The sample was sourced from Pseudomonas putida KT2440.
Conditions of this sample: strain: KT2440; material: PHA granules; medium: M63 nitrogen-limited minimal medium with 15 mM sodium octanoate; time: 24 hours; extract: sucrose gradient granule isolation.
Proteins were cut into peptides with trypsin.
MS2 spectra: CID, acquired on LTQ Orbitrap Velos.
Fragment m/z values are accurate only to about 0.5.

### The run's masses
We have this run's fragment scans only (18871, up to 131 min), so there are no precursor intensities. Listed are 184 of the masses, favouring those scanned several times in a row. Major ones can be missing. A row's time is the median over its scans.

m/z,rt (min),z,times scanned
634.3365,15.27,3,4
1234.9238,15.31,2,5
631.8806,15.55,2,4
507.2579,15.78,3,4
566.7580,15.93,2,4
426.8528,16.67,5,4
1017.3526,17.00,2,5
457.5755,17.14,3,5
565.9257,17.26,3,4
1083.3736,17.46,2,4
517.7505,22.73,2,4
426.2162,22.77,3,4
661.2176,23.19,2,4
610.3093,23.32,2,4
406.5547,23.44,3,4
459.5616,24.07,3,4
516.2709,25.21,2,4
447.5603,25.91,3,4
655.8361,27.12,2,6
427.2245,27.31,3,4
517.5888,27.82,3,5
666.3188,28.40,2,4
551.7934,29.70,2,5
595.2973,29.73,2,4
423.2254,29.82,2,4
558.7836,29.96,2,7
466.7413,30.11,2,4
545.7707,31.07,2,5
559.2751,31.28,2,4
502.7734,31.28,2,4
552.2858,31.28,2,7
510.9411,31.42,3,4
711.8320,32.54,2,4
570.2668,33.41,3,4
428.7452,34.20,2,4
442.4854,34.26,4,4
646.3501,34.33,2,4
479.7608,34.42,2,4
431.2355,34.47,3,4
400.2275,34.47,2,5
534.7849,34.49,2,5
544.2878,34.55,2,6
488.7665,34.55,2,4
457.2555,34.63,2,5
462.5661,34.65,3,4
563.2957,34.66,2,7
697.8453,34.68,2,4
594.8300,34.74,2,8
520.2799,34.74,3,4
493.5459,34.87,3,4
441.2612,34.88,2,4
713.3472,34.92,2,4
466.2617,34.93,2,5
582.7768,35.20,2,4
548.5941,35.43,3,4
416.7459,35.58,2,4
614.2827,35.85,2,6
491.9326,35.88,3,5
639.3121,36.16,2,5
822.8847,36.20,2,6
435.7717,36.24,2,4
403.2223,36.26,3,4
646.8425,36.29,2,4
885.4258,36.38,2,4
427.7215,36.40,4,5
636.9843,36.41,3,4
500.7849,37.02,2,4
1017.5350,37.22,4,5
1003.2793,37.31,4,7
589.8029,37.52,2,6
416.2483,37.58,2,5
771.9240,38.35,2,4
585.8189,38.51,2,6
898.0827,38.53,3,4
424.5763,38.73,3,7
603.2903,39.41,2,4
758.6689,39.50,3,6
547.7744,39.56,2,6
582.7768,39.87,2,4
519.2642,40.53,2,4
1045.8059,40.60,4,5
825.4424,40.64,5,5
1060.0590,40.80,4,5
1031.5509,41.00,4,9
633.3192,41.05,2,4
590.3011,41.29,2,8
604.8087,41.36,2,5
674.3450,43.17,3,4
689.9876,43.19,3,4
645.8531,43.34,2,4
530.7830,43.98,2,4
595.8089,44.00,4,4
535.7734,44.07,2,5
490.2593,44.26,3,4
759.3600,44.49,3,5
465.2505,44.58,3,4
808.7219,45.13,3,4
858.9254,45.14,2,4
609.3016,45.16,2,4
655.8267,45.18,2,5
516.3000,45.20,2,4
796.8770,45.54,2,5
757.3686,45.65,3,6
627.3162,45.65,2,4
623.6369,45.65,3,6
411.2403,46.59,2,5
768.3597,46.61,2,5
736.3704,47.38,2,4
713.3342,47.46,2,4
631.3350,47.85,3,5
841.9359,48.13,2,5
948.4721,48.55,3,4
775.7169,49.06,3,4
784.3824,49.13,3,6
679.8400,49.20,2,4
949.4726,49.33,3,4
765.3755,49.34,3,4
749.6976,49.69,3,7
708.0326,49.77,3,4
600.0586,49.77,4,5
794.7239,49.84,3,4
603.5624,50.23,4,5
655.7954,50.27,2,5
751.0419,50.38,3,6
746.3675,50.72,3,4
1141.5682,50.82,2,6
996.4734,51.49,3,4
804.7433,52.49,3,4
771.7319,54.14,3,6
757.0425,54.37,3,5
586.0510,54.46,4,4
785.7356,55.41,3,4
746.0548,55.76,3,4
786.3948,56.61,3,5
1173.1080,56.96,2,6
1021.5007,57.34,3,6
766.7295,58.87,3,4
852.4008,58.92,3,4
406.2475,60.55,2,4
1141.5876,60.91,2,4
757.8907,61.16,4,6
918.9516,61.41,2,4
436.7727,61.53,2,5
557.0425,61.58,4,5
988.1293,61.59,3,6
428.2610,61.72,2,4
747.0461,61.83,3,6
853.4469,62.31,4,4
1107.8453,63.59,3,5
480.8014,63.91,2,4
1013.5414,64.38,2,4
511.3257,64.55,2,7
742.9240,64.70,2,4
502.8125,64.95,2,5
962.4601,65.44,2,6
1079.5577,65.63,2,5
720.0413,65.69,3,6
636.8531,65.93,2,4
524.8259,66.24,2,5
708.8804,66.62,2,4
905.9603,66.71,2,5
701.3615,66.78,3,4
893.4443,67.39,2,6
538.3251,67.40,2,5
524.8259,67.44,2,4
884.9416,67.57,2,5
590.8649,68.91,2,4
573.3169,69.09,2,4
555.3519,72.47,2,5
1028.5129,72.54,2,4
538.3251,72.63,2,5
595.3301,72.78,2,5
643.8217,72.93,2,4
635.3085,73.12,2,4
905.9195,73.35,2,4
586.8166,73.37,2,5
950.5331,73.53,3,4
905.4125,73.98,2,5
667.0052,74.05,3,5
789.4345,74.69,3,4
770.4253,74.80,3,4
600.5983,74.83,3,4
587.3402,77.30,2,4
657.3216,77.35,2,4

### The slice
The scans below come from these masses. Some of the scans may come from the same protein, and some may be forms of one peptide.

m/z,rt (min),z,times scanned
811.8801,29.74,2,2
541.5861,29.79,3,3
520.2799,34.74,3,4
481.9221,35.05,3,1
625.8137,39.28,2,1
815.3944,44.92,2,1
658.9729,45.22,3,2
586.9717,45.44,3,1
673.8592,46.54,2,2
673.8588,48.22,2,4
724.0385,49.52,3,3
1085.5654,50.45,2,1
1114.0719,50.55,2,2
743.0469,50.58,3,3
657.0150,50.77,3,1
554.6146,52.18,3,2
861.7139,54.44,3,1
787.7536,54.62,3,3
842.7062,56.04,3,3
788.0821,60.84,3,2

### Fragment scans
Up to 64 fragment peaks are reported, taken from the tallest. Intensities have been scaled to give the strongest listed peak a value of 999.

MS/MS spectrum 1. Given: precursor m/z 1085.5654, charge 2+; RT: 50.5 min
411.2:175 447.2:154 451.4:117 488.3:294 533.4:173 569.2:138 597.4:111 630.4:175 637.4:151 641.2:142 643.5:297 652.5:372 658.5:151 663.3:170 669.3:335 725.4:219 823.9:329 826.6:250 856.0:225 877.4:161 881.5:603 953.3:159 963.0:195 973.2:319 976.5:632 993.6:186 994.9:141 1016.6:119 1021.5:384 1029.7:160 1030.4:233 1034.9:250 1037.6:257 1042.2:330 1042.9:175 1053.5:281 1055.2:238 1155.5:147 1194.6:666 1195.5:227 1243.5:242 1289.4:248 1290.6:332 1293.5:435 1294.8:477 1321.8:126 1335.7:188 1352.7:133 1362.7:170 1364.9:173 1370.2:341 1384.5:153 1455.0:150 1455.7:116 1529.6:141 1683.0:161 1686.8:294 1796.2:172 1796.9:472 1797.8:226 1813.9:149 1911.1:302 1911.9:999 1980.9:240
Rank 1: SNPLTRPDALEVC[Carbamidomethyl]GTAIDLK
Confidence: 90%
Close rivals: n/a
Source protein: Poly(3-hydroxyalkanoate) polymerase 1 (phaA, Q88D25)
Peak assignments: y4 (488.3) | b10^2+ (533.4) | b6 (669.3) | y8 (877.4) | b8 (881.5) | y9 (976.5) | a10 (1037.6) | y19^2+ (1042.2) | b11 (1194.6) | b11 iso1 (1195.5) | b18 (1911.1)

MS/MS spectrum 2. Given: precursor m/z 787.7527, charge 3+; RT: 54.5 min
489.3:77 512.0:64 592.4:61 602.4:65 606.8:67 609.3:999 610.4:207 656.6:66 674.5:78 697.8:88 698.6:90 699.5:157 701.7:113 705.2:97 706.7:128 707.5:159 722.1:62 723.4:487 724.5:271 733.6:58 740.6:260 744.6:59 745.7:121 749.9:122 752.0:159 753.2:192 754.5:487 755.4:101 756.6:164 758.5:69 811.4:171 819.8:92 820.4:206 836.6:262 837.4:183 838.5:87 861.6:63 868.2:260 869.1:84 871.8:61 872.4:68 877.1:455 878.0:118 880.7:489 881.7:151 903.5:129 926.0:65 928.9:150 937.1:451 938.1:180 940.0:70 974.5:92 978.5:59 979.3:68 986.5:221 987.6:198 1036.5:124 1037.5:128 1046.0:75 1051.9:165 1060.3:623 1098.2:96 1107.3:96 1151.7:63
Rank 1: IEFVLSNSGHIQSILNPPGNPK
Confidence: 99%
Close rivals: n/a
Source protein: Poly(3-hydroxyalkanoate) polymerase 1 (phaA, Q88D25)
Peak assignments: b4 (489.3) | y6-NH3 (592.4) | b5 (602.4) | y6 (609.3) | y6 iso1 (610.4) | y7 (723.4) | y7 iso1 (724.5) | b14-H2O^2+ (754.5) | b15^2+ (820.4) | y8 (836.6) | y8 iso1 (837.4) | b16-H2O^2+ (868.2) | b16^2+ (877.1) | y17^2+ (880.7) | y18^2+ (937.1) | y19^2+ (986.5) | y10 (1036.5) | y20^2+ (1060.3)

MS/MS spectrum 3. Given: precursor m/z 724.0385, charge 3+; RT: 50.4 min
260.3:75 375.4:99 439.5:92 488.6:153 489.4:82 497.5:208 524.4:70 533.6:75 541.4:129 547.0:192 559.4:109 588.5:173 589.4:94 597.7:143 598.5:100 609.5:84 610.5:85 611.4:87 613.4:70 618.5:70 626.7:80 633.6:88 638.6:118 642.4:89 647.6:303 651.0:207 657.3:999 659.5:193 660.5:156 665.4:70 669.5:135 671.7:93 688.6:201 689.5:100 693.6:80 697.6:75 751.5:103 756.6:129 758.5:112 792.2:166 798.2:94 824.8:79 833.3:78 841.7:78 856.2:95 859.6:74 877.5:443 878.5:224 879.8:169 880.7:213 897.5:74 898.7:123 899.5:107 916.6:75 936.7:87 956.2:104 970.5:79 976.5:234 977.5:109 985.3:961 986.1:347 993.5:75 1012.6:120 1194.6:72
Same neutral mass as scan 1, at another charge and at about the same time. The peaks in common include that scan's b6, b10^2+, b11, y8 and y9.
Rank 1: SNPLTRPDALEVC[Carbamidomethyl]GTAIDLK
Confidence: 99%
Close rivals: n/a
Source protein: Poly(3-hydroxyalkanoate) polymerase 1 (phaA, Q88D25)
Peak assignments: y2 (260.3) | y3 (375.4) | y8^2+ (439.5) | b10-H2O^2+ (524.4) | b10^2+ (533.6) | y5 (559.4) | b11^2+ (597.7) | b12-H2O^2+ (638.6) | y6-H2O (642.4) | b12^2+ (647.6) | y18^3+ (657.3) | y6 (660.5) | b6 (669.5) | y14^2+ (751.5) | y8-H2O (859.6) | y8 (877.5) | y8 iso1 (878.5) | b17^2+ (898.7) | y17^2+ (936.7) | b18^2+ (956.2) | y9 (976.5) | y9 iso1 (977.5) | y18^2+ (985.3) | b19^2+ (1012.6) | b11 (1194.6)

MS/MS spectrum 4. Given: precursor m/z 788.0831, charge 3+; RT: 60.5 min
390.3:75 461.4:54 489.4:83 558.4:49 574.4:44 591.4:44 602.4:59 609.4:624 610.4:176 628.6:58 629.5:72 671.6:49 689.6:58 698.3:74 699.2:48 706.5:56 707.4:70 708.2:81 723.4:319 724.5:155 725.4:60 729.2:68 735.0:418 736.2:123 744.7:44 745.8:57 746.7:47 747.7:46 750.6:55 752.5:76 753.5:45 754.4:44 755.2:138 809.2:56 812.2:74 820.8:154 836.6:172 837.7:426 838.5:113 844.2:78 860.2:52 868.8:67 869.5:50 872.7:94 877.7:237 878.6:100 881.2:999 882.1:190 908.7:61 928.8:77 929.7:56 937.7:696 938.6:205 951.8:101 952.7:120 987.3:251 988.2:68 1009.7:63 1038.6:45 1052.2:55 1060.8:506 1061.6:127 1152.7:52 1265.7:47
Against scan 2, this peptide measures about 0.99 Da heavier. Shared peaks include that scan's b4, b5, b15^2+, y6, y7 and y8.
Rank 1: IEFVLSN[Deamidated]SGHIQSILNPPGNPK
Confidence: 75%
Close rivals: IEFVLSNSGHIQ[Deamidated]SILNPPGNPK - 20%
Source protein: Poly(3-hydroxyalkanoate) polymerase 1 (phaA, Q88D25)
Peak assignments for the first candidate: b3 (390.3) | b4 (489.4) | b5 (602.4) | y6 (609.4) | y6 iso1 (610.4) | b6 (689.6) | y7-NH3 (706.5) | y13^2+ (708.2) | y7 (723.4) | y7 iso1 (724.5) | b14-H2O^2+ (755.2) | b15^2+ (820.8) | y8 (836.6) | y16^2+ (837.7) | b16^2+ (877.7) | y17^2+ (881.2) | y18^2+ (937.7) | y19^2+ (987.3) | y20^2+ (1060.8)

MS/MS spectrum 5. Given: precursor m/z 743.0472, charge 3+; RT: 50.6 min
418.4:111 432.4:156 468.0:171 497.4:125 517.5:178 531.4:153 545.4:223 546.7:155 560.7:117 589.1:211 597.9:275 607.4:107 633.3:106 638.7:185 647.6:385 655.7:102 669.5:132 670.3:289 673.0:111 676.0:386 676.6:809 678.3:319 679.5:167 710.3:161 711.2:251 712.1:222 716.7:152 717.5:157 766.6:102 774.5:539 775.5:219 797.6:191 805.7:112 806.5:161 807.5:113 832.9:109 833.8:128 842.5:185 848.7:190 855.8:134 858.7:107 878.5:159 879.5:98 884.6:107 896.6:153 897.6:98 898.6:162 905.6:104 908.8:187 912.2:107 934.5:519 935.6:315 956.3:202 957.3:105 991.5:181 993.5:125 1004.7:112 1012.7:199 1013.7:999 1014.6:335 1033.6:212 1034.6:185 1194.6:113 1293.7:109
Against scan 1, the neutral mass is about 57.00 Da heavier. Shared peaks include scan 1's b6 and b11. Shifted by that mass: scan 1's y4 to 545.4, y8 to 934.5, y9 to 1033.6.
Rank 1: SNPLTRPDALEVC[Carbamidomethyl]GTAID[Carbamidomethyl]LK
Confidence: 60%
Close rivals: SNPLTRPDALEVC[Carbamidomethyl]GTAIDLK[Carbamidomethyl] - 15%
Source protein: Poly(3-hydroxyalkanoate) polymerase 1 (phaA, Q88D25), if the peptide is right
Peak assignments for the first candidate: y3 (432.4) | y8^2+ or b9-H2O^2+ (468.0) | y9^2+ (517.5) | y4 (545.4) | b11^2+ (597.9) | y11^2+ or b12-H2O^2+ (638.7) | b12^2+ (647.6) | b6 (669.5) | y18^3+ (676.0) | y6 (717.5) | b7 (766.6) | y7 (774.5) | y7 iso1 (775.5) | b15-H2O^2+ (797.6) | b15^2+ (806.5) | b17^2+ (898.6) | y16^2+ (908.8) | y8 (934.5) | y8 iso1 (935.6) | y18^2+ (1013.7) | y9 (1033.6) | b11 (1194.6) | b12 (1293.7)

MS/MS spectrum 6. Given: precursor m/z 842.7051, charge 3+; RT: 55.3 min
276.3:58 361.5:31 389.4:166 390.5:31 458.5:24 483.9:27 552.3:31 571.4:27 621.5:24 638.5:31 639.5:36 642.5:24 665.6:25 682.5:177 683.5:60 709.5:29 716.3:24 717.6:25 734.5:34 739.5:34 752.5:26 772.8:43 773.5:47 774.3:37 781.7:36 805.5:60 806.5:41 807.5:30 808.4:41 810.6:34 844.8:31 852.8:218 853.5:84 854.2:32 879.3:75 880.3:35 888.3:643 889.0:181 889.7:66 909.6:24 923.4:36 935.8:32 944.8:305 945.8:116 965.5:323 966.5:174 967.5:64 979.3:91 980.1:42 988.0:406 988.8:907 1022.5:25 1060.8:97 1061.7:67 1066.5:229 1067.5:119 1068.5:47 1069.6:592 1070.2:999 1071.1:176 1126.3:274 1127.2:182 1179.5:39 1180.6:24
Rank 1: C[Carbamidomethyl]DIYSLAGTNDHITPWPSC[Carbamidomethyl]YR
Confidence: 99%
Close rivals: n/a
Source protein: Poly(3-hydroxyalkanoate) polymerase 1 (phaA, Q88D25)
Peak assignments: b2 (276.3) | b3 (389.4) | b3 iso1 (390.5) | b4 (552.3) | b5 (639.5) | y5 (682.5) | y5 iso1 (683.5) | b6 (752.5) | y12^2+ (773.5) | b14^2+ (781.7) | b7-H2O (805.5) | y14^2+ (852.8) | y15^2+ (888.3) | y16^2+ (944.8) | y7 (965.5) | y7 iso1 (966.5) | y17-H2O^2+ (979.3) | y17^2+ (988.0) | y18-H2O^2+ (1060.8) | y8 (1066.5) | y8 iso1 (1067.5) | y18^2+ (1069.6) | y19^2+ (1126.3)

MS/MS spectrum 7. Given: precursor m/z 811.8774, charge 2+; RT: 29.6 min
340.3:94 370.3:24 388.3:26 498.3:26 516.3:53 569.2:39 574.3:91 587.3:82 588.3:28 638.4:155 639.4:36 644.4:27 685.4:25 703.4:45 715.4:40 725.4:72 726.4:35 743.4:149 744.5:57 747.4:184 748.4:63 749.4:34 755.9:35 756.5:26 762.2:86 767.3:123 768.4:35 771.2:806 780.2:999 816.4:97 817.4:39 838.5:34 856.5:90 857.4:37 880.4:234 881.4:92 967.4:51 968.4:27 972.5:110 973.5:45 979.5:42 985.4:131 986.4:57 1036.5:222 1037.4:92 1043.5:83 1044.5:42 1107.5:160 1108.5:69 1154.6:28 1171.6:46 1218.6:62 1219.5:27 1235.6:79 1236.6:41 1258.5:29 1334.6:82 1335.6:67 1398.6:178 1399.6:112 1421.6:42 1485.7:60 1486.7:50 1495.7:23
Rank 1: HSYQAGVLEGSEM[Oxidation]AK
Confidence: 99%
Close rivals: n/a
Source protein: Poly(3-hydroxyalkanoate) polymerase 1 (phaA, Q88D25)
Peak assignments: b3 (388.3) | b4-H2O (498.3) | b4 (516.3) | b5-H2O (569.2) | b5 (587.3) | b5 iso1 (588.3) | y6 (638.4) | y6 iso1 (639.4) | b6 (644.4) | a7 (715.4) | b7-H2O (725.4) | b7 or y14^2+ (743.4) | y7 (767.3) | y7 iso1 (768.4) | b8-H2O (838.5) | b8 (856.5) | b8 iso1 (857.4) | y8 (880.4) | y8 iso1 (881.4) | b9-H2O (967.4) | y9 (979.5) | b9 (985.4) | b9 iso1 (986.4) | y10 (1036.5) | y10 iso1 (1037.4) | y11 (1107.5) | y11 iso1 (1108.5) | y12-NH3 (1218.6) | y12-NH3 iso1 (1219.5) | y12 (1235.6) | y12 iso1 (1236.6) | b12 (1258.5) | y13 (1398.6) | y13 iso1 (1399.6) | y14 (1485.7) | y14 iso1 (1486.7)

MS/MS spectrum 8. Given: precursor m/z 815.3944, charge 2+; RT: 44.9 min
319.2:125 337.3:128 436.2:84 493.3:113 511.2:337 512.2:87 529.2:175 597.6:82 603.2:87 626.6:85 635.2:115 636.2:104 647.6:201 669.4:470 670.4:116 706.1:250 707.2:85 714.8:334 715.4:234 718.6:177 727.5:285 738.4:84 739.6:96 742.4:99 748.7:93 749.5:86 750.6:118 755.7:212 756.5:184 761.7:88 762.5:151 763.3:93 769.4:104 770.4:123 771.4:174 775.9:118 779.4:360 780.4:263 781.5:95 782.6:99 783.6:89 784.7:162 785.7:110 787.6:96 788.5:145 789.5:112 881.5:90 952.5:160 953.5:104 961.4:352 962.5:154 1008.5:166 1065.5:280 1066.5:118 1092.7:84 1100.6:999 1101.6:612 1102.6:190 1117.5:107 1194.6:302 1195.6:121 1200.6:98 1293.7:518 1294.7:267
Against scan 3, the neutral mass is about 540.32 Da lighter. Shared peaks include scan 3's b6 and b11. Moved by the same mass, divided by the ion's charge: that scan's y9 to 436.2 (y4 here), y18^2+ to 714.8 (y13^2+ here).
Rank 1: SNPLTRPDALEVC[Carbamidomethyl]GT
Confidence: 99%
Close rivals: n/a
Source protein: Poly(3-hydroxyalkanoate) polymerase 1 (phaA, Q88D25)
Peak assignments: y4 (436.2) | b6 (669.4) | b6 iso1 (670.4) | y13^2+ (714.8) | a7 (738.4) | b8 (881.5) | b9 (952.5) | b9 iso1 (953.5) | y9 (961.4) | y9 iso1 (962.5) | b10 (1065.5) | b10 iso1 (1066.5) | y10 (1117.5) | b11 (1194.6) | b11 iso1 (1195.6) | y11-H2O (1200.6) | b12 (1293.7) | b12 iso1 (1294.7)

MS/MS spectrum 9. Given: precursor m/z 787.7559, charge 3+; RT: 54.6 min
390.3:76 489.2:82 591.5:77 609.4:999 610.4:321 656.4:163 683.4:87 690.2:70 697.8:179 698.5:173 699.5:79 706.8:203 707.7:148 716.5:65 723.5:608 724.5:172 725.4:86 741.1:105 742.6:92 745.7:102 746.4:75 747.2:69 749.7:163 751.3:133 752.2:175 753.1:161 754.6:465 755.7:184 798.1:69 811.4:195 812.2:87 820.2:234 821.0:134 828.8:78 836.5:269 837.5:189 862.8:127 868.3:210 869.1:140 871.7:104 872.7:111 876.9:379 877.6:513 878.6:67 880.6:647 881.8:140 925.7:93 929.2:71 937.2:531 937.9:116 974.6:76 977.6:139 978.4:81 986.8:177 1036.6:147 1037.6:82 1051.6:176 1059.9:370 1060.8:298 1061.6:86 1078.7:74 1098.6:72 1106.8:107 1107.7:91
The same precursor as scan 2 and at about the same time. Shared peaks include that scan's b16^2+, y6, y7, y8, y10, y17^2+, y18^2+ and y19^2+.
Rank 1: IEFVLSNSGHIQSILNPPGNPK
Confidence: 99%
Close rivals: n/a
Source protein: Poly(3-hydroxyalkanoate) polymerase 1 (phaA, Q88D25)
Peak assignments: b3 (390.3) | b4 (489.2) | y6 (609.4) | y6 iso1 (610.4) | y7 (723.5) | y7 iso1 (724.5) | b14-H2O^2+ (754.6) | b15^2+ (820.2) | y8 (836.5) | b16^2+ (876.9) | y17^2+ (880.6) | b17^2+ (925.7) | y18^2+ (937.2) | y19^2+ (986.8) | y10 (1036.6) | y10 iso1 (1037.6) | b20^2+ (1059.9)

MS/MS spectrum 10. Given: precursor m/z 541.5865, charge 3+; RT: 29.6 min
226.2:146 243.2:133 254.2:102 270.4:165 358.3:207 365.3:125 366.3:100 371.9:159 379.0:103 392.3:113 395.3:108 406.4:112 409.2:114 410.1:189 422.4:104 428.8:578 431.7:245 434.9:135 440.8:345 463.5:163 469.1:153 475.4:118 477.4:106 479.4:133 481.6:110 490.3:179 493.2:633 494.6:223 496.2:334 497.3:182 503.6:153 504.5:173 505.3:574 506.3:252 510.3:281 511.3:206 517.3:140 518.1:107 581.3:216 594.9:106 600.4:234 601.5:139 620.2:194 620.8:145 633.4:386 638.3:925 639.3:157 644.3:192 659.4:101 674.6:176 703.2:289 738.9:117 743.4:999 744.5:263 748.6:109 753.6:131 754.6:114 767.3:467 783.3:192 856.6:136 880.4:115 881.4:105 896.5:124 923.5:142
The same neutral mass as scan 7, at another charge and at about the same time. Shared peaks include scan 7's b6, b8, y6, y7 and y8.
Rank 1: HSYQAGVLEGSEM[Oxidation]AK
Confidence: 99%
Close rivals: n/a
Source protein: Poly(3-hydroxyalkanoate) polymerase 1 (phaA, Q88D25)
Peak assignments: y3 (365.3) | b8^2+ (428.8) | y8^2+ (440.8) | y9^2+ (490.3) | b9^2+ (493.2) | y5 (581.3) | y6 (638.3) | y6 iso1 (639.3) | b6 (644.3) | b14^2+ (738.9) | b7 or y14^2+ (743.4) | y7 (767.3) | b8 (856.6) | y8 (880.4)

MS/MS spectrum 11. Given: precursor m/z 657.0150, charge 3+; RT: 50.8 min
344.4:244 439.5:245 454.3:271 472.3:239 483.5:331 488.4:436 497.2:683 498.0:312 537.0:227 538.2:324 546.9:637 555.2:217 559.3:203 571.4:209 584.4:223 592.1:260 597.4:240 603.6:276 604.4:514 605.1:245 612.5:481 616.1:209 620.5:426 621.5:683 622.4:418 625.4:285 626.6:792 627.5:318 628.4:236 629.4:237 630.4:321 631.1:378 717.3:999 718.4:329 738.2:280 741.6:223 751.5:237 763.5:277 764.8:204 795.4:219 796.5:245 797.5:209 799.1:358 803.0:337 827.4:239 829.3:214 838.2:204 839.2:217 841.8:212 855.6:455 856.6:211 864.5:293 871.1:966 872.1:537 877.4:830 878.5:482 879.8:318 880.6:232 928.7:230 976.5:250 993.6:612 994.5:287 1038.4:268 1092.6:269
Relative to scan 3, the neutral mass is about 201.07 Da lighter. The peaks in common include scan 3's y5, y8, y8^2+ and y9. Moved by the same mass, divided by the ion's charge: scan 3's b11 to 993.6 (b9 here), b11^2+ to 497.2 (b9^2+ here), b12^2+ to 546.9 (b10^2+ here), b18^2+ to 855.6 (b16^2+ here).
Rank 1: PLTRPDALEVC[Carbamidomethyl]GTAIDLK
Confidence: 99%
Close rivals: n/a
Source protein: Poly(3-hydroxyalkanoate) polymerase 1 (phaA, Q88D25)
Peak assignments: y8^2+ (439.5) | y4 (488.4) | b9^2+ (497.2) | b10^2+ (546.9) | y5 (559.3) | y7 (717.3) | y7 iso1 (718.4) | b14^2+ (741.6) | b7 or y14^2+ (751.5) | b16^2+ (855.6) | b8 (864.5) | y8 (877.4) | y8 iso1 (878.5) | y16^2+ (879.8) | y9 (976.5) | b9 (993.6) | b9 iso1 (994.5) | b10 (1092.6)

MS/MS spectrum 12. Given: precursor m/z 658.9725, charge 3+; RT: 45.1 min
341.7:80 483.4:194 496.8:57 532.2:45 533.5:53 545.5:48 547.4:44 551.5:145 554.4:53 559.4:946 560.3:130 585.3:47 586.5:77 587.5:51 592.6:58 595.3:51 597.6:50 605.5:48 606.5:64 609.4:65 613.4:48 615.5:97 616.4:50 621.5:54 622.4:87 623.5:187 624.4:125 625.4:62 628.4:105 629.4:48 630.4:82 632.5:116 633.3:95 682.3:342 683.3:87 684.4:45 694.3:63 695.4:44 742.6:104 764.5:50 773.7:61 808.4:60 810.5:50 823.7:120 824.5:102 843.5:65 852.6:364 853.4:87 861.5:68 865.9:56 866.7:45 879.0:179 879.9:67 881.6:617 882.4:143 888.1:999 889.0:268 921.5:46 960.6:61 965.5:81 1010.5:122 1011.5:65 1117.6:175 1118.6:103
Compared with scan 6, this peptide measures about 551.20 Da lighter. Shared peaks include scan 6's y5, y7, y14^2+ and y15^2+.
Rank 1: SLAGTNDHITPWPSC[Carbamidomethyl]YR
Confidence: 99%
Close rivals: n/a
Source protein: Poly(3-hydroxyalkanoate) polymerase 1 (phaA, Q88D25)
Peak assignments: y5^2+ (341.7) | y7^2+ (483.4) | b11^2+ (554.4) | y4 (585.3) | y5 (682.3) | y5 iso1 (683.3) | y13^2+ (823.7) | y14^2+ (852.6) | y15-H2O^2+ (879.0) | y15^2+ (888.1) | y7 (965.5) | b10 (1010.5) | b10 iso1 (1011.5)

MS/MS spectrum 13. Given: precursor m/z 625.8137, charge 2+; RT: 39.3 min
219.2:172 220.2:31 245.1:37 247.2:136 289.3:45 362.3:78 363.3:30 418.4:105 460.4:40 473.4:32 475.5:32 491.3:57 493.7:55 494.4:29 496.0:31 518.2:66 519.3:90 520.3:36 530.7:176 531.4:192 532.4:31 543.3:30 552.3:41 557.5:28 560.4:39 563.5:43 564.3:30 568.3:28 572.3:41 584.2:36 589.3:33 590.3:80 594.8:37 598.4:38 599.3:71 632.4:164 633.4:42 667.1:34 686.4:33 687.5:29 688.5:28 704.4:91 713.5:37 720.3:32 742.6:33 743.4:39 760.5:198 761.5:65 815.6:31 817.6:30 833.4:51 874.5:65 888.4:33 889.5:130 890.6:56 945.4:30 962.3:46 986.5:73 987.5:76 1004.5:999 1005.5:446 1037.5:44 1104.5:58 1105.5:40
Rank 1: FVDEQTLEAAK
Confidence: 99%
Close rivals: n/a
Source protein: Poly(3-hydroxyalkanoate) polymerase 1 (phaA, Q88D25)
Peak assignments: a2 (219.2) | b2 (247.2) | y3 (289.3) | b3 (362.3) | y4 (418.4) | b4 (491.3) | y5 (531.4) | y5 iso1 (532.4) | y10^2+ (552.3) | y6 (632.4) | y6 iso1 (633.4) | b6 (720.3) | y7-NH3 (743.4) | y7 (760.5) | y7 iso1 (761.5) | b7 (833.4) | y8 (889.5) | y8 iso1 (890.6) | b8-NH3 (945.4) | y9-H2O (986.5) | y9-NH3 (987.5) | y9 (1004.5) | y9 iso1 (1005.5) | b10 (1104.5) | b10 iso1 (1105.5)

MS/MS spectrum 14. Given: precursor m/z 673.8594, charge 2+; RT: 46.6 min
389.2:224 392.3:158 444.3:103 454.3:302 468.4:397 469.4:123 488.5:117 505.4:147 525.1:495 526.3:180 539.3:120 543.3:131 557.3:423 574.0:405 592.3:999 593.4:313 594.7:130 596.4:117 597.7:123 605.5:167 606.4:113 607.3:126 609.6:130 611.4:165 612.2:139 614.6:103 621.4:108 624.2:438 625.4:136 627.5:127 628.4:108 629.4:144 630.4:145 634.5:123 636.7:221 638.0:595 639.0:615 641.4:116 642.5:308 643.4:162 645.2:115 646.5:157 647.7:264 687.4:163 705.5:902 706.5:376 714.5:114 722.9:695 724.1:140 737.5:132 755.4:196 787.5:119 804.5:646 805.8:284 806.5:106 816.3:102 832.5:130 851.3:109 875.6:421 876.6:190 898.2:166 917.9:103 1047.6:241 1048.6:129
Rank 1: EAVD[Carbamidomethyl]AVLSITGSK
Confidence: 90%
Close rivals: n/a
Source protein: Poly(3-hydroxyalkanoate) polymerase 1 (phaA, Q88D25)
Peak assignments: y4 (392.3) | a4 (444.3) | b4-H2O (454.3) | y5 (505.4) | b5 (543.3) | y11^2+ (574.0) | y6 (592.3) | y6 iso1 (593.4) | y12^2+ (609.6) | b6 (642.5) | b6 iso1 (643.4) | y7-H2O (687.4) | y7 (705.5) | y7 iso1 (706.5) | b7-H2O (737.5) | b7 (755.4) | y8-NH3 (787.5) | y8 (804.5) | y9 (875.6) | y9 iso1 (876.6) | y10 (1047.6) | y10 iso1 (1048.6)

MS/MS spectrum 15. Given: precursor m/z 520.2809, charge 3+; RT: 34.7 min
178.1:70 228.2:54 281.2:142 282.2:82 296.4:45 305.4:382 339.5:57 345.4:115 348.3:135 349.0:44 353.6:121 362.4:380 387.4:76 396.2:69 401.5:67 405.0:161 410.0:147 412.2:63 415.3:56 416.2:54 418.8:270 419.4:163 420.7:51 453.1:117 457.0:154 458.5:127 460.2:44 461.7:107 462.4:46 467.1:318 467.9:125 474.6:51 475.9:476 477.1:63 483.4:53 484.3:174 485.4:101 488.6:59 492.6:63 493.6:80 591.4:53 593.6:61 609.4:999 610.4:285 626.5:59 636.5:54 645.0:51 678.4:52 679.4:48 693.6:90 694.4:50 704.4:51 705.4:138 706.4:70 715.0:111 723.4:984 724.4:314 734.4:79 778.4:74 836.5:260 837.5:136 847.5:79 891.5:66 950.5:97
Rank 1: SGHIQSIINPPGNPK
Confidence: 50%
Close rivals: SGHIQSILNPPGNPK - 50%
Source protein: Poly(3-hydroxyalkanoate) polymerase 1 (phaA, Q88D25)
Peak assignments for the first candidate: y6^2+ (305.4) | y7^2+ or b7^2+ (362.4) | y4 (415.3) | y8^2+ or b8^2+ (418.8) | y6-H2O (591.4) | y6 (609.4) | b7-H2O (705.4) | b7-H2O iso1 (706.4) | y7 or b7 (723.4) | y8 or b8 (836.5) | b9 (950.5)

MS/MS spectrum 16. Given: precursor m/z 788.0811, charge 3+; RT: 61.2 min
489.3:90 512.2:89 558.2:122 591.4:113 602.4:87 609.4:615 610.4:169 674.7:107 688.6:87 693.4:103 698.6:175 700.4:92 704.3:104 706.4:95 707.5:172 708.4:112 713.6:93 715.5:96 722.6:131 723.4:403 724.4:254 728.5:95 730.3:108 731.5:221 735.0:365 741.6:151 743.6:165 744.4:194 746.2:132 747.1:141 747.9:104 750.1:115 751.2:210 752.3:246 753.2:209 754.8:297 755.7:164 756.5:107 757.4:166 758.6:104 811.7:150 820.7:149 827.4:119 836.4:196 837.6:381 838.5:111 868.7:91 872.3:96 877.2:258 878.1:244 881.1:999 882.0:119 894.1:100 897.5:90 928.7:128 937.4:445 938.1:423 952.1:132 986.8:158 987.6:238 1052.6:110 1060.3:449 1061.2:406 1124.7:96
Relative to scan 9, the neutral mass is about 0.98 Da heavier. Shared peaks include scan 9's b4, b20^2+, y6, y7, y8, y17^2+ and y18^2+.
Rank 1: IEFVLSNSGHIQ[Deamidated]SILNPPGNPK
Confidence: 80%
Close rivals: IEFVLSN[Deamidated]SGHIQSILNPPGNPK - 10%
Source protein: Poly(3-hydroxyalkanoate) polymerase 1 (phaA, Q88D25)
Peak assignments for the first candidate: b4 (489.3) | y5 (512.2) | b5 (602.4) | y6 (609.4) | y6 iso1 (610.4) | b13^2+ or y20^3+ (707.5) | y7 (723.4) | b15^2+ (820.7) | y8 (836.4) | y16^2+ (837.6) | y17^2+ (881.1) | y18^2+ (937.4) | b20^2+ (1060.3)

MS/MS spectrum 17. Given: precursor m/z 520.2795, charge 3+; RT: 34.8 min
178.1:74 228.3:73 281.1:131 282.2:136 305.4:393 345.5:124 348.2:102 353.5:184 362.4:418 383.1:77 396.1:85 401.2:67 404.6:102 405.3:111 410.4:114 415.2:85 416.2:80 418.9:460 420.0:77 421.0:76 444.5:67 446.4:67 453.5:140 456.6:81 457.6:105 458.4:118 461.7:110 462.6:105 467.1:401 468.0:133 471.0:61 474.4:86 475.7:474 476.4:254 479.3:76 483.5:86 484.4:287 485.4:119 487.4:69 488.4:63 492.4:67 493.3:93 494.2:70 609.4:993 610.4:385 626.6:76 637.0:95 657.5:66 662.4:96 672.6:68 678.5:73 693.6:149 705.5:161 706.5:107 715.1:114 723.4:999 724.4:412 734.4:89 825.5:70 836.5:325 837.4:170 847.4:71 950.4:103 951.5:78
Rank 1: SGHIQSIINPPGNPK
Confidence: 50%
Close rivals: SGHIQSILNPPGNPK - 50%
Source protein: Poly(3-hydroxyalkanoate) polymerase 1 (phaA, Q88D25)
Peak assignments for the first candidate: b3 (282.2) | y6^2+ (305.4) | y7^2+ or b7^2+ (362.4) | y4 (415.2) | y8^2+ or b8^2+ (418.9) | b9^2+ or y9^2+ (475.7) | y6 (609.4) | b7-H2O (705.5) | y7 or b7 (723.4) | y8 or b8 (836.5) | b9 (950.4) | b9 iso1 (951.5)

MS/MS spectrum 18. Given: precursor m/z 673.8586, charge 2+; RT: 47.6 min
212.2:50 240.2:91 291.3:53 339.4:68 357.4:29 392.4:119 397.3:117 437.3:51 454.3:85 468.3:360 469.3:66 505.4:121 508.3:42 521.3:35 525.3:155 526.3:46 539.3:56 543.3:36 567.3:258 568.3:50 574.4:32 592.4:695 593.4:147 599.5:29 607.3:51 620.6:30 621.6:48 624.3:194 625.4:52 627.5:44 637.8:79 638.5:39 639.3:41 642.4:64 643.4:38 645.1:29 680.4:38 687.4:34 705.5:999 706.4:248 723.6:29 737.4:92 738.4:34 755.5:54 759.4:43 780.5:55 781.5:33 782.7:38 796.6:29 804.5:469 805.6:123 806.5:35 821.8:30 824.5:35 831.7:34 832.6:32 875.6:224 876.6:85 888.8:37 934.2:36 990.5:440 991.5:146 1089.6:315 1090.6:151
Same precursor as scan 14. A modification may sit on another residue here, which would move the fragments between the two sites. Shared peaks include that scan's b6, b7, y4, y5, y6, y7, y8 and y9.
Rank 1: E[Carbamidomethyl]AVDAVLSITGSK
Confidence: 65%
Close rivals: n/a
Source protein: Poly(3-hydroxyalkanoate) polymerase 1 (phaA, Q88D25), if the peptide is right
Peak assignments: b2-H2O (240.2) | y3 (291.3) | b3-H2O (339.4) | b3 (357.4) | y4 (392.4) | b4-H2O (454.3) | y5 (505.4) | b5-H2O (525.3) | b5 (543.3) | y6-H2O (574.4) | y6 (592.4) | y6 iso1 (593.4) | b6-H2O (624.3) | b6-H2O iso1 (625.4) | b6 (642.4) | y7-H2O (687.4) | y7 (705.5) | y7 iso1 (706.4) | b7-H2O (737.4) | b7-H2O iso1 (738.4) | b7 (755.5) | y8 (804.5) | y8 iso1 (805.6) | b8-H2O (824.5) | y9 (875.6) | y9 iso1 (876.6) | y10 (990.5) | y10 iso1 (991.5) | y11 (1089.6) | y11 iso1 (1090.6)

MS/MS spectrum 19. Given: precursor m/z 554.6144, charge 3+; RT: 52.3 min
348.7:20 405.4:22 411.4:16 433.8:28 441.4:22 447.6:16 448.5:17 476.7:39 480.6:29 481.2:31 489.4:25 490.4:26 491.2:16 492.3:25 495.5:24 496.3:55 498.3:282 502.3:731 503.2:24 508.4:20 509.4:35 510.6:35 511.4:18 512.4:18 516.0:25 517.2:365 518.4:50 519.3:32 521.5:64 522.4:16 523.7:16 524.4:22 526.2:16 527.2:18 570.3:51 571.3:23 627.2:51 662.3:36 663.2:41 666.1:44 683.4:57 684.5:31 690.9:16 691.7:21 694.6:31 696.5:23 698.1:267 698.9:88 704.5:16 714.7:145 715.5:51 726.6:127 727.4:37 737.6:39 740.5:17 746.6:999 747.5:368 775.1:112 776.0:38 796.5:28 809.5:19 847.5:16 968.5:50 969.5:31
Rank 1: [Carbamidomethyl]-LPAAFHGDLIEM[Oxidation]FK
Confidence: 65%
Close rivals: n/a
Source protein: Poly(3-hydroxyalkanoate) polymerase 1 (phaA, Q88D25), if the peptide is right
Peak assignments: y3 (441.4) | b9^2+ (490.4) | y13^3+ (498.3) | y4 (570.3) | y4 iso1 (571.3) | y5 (683.4) | y5 iso1 (684.5) | b6 (694.6) | y12^2+ (698.1) | y13^2+ (746.6) | y6 (796.5) | y8 (968.5) | y8 iso1 (969.5)

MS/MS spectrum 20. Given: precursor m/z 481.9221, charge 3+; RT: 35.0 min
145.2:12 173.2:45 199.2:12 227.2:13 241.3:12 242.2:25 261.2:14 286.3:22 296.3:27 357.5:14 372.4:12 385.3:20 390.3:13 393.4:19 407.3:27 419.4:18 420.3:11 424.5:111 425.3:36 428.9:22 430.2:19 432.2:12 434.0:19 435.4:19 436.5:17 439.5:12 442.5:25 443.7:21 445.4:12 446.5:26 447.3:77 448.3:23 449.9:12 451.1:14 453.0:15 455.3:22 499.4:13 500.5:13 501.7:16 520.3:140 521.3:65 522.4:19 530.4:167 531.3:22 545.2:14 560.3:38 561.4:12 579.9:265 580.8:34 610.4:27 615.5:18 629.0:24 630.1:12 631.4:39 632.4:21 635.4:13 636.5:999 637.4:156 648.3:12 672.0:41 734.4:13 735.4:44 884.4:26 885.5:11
Rank 1: TALVGHYAAIGENK
Confidence: 99%
Close rivals: n/a
Source protein: Poly(3-hydroxyalkanoate) polymerase 1 (phaA, Q88D25)
Peak assignments: b2 (173.2) | b3 (286.3) | b4 (385.3) | b8^2+ (407.3) | y8-H2O^2+ or b5-H2O (424.5) | y4 (447.3) | y4 iso1 (448.3) | y10^2+ (530.4) | y5 (560.3) | y5 iso1 (561.4) | y11^2+ (579.9) | y6 (631.4) | y6 iso1 (632.4) | y12^2+ (636.5) | y13^2+ (672.0) | b9 (884.4) | b9 iso1 (885.5)

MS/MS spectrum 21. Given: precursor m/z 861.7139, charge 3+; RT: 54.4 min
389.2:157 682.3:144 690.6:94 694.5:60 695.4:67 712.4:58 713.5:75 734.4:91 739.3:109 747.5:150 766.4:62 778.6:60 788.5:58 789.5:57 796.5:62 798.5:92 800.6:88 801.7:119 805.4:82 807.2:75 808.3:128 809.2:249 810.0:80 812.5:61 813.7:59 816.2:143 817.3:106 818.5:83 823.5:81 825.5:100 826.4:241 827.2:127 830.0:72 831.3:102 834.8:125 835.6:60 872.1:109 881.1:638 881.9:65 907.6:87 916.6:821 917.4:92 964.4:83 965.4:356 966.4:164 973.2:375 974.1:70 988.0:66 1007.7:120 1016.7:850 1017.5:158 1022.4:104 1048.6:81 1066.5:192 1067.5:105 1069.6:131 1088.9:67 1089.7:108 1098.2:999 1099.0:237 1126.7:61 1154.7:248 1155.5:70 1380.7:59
Rank 1: C[Carbamidomethyl]DIYSLAGTNDH[Carbamidomethyl]ITPWPSC[Carbamidomethyl]YR
Confidence: 40%
Close rivals: C[Carbamidomethyl]DIYSLAGTND[Carbamidomethyl]HITPWPSC[Carbamidomethyl]YR - 35%
Source protein: Poly(3-hydroxyalkanoate) polymerase 1 (phaA, Q88D25), if the peptide is right
Peak assignments for the first candidate: b3 (389.2) | y5 (682.3) | b6-H2O (734.4) | b7-H2O (805.4) | b7 (823.5) | y14-H2O^2+ (872.1) | y14^2+ (881.1) | y15-H2O^2+ (907.6) | y15^2+ (916.6) | y7 (965.4) | y7 iso1 (966.4) | y16^2+ (973.2) | y17^2+ (1016.7) | y8 (1066.5) | y8 iso1 (1067.5) | y18^2+ (1098.2) | y19^2+ (1154.7)

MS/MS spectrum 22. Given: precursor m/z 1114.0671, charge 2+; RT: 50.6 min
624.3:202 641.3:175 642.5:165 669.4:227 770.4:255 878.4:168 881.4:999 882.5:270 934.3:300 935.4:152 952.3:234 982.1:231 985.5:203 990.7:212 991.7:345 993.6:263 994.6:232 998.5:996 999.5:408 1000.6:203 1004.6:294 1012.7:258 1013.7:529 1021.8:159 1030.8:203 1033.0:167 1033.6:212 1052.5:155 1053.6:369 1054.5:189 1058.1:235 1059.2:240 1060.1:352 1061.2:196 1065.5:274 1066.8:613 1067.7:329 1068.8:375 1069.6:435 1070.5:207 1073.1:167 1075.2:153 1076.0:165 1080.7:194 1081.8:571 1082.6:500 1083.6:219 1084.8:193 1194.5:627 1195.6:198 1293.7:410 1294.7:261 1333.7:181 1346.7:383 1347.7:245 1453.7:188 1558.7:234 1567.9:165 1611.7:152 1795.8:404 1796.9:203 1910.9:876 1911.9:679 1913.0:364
Rank 1: SNPLTRPDALEVC[Carbamidomethyl]GTAIDLK[Carbamidomethyl]
Confidence: 50%
Close rivals: SNPLTRPDALEVC[Carbamidomethyl]GTAID[Carbamidomethyl]LK - 15%
Source protein: Poly(3-hydroxyalkanoate) polymerase 1 (phaA, Q88D25), if the peptide is right
Peak assignments for the first candidate: a6 (641.3) | b6 (669.4) | b8 (881.4) | b8 iso1 (882.5) | y8 (934.3) | b19^2+ (1012.7) | y18^2+ (1013.7) | y9 (1033.6) | b10 (1065.5) | b11 (1194.5) | b11 iso1 (1195.6) | b12 (1293.7) | b12 iso1 (1294.7) | y12 (1346.7) | y12 iso1 (1347.7) | b13 (1453.7) | y14 (1558.7) | b15 (1611.7) | b17 (1795.8) | b17 iso1 (1796.9) | b18 (1910.9) | b18 iso1 (1911.9)

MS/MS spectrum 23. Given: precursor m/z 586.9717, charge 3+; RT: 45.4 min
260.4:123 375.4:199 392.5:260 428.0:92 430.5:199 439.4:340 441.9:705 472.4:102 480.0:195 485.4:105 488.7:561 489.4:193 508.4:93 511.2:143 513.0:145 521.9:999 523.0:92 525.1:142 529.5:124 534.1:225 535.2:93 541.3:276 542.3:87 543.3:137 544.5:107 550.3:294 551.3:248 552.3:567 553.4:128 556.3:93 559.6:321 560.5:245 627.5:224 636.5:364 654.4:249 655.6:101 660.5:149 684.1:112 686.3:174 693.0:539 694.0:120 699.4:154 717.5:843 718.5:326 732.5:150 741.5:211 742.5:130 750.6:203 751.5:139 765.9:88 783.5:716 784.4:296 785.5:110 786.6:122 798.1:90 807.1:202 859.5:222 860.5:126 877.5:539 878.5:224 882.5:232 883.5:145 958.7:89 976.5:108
Relative to scan 11, the neutral mass is about 210.13 Da lighter. Recurring here: that scan's y5, y7, y8, y8^2+ and y9. Shifted by that mass, divided by the ion's charge: scan 11's b8 to 654.4 (b6 here), b9 to 783.5 (b7 here), b9^2+ to 392.5 (b7^2+ here), b10 to 882.5 (b8 here), b10^2+ to 441.9 (b8^2+ here).
Rank 1: TRPDALEVC[Carbamidomethyl]GTAIDLK
Confidence: 99%
Close rivals: n/a
Source protein: Poly(3-hydroxyalkanoate) polymerase 1 (phaA, Q88D25)
Peak assignments: y2 (260.4) | y3 (375.4) | b7^2+ (392.5) | y8^2+ (439.4) | b8^2+ (441.9) | y9^2+ (488.7) | b9^2+ (521.9) | b5 (541.3) | b10^2+ (550.3) | y5 (559.6) | b12-H2O^2+ (627.5) | b12^2+ (636.5) | b6 (654.4) | b6 iso1 (655.6) | y6 (660.5) | b13-H2O^2+ (684.1) | b13^2+ (693.0) | y7-H2O (699.4) | y7 (717.5) | y7 iso1 (718.5) | b14^2+ (750.6) | b7 (783.5) | b7 iso1 (784.4) | b15-H2O^2+ (798.1) | b15^2+ (807.1) | y8 (877.5) | y8 iso1 (878.5) | b8 (882.5) | b8 iso1 (883.5) | y9 (976.5)

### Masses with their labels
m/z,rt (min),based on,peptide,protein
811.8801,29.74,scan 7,HSYQAGVLEGSEM[Oxidation]AK,phaA
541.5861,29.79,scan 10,HSYQAGVLEGSEM[Oxidation]AK,phaA
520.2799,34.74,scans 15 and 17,SGHIQSIINPPGNPK (I or L uncertain),phaA
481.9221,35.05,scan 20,TALVGHYAAIGENK,phaA
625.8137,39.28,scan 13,FVDEQTLEAAK,phaA
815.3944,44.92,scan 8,SNPLTRPDALEVC[Carbamidomethyl]GT,phaA
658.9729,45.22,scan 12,SLAGTNDHITPWPSC[Carbamidomethyl]YR,phaA
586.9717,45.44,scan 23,TRPDALEVC[Carbamidomethyl]GTAIDLK,phaA
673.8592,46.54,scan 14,EAVD[Carbamidomethyl]AVLSITGSK,phaA
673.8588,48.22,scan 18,E[Carbamidomethyl]AVDAVLSITGSK (uncertain),"phaA, if the peptide is right"
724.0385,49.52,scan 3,SNPLTRPDALEVC[Carbamidomethyl]GTAIDLK,phaA
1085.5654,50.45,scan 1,SNPLTRPDALEVC[Carbamidomethyl]GTAIDLK,phaA
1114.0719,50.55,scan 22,SNPLTRPDALEVC[Carbamidomethyl]GTAIDLK[Carbamidomethyl] (only a guess),"phaA, if the peptide is right"
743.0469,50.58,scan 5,SNPLTRPDALEVC[Carbamidomethyl]GTAID[Carbamidomethyl]LK (uncertain),"phaA, if the peptide is right"
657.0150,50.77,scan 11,PLTRPDALEVC[Carbamidomethyl]GTAIDLK,phaA
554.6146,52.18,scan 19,[Carbamidomethyl]-LPAAFHGDLIEM[Oxidation]FK (uncertain),"phaA, if the peptide is right"
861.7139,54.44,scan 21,C[Carbamidomethyl]DIYSLAGTNDH[Carbamidomethyl]ITPWPSC[Carbamidomethyl]YR (only a guess),"phaA, if the peptide is right"
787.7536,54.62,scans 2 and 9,IEFVLSNSGHIQSILNPPGNPK,phaA
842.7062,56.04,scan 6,C[Carbamidomethyl]DIYSLAGTNDHITPWPSC[Carbamidomethyl]YR,phaA
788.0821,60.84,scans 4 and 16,IEFVLSNSGHIQ[Deamidated]SILNPPGNPK (site uncertain),phaA

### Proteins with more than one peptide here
- Scans 1, 2, 3, 4, 6, 7, 8, 9, 10, 11, 12, 13, 14, 15, 16, 17, 20 and 23: 12 peptides of Poly(3-hydroxyalkanoate) polymerase 1 (phaA, Q88D25). These scans cover residues 276-288, 303-316, 338-348, 350-364, 418-437, 441-461 and 470-491 of its 559 residues. Scans 5, 18, 19, 21 and 22 may belong here too.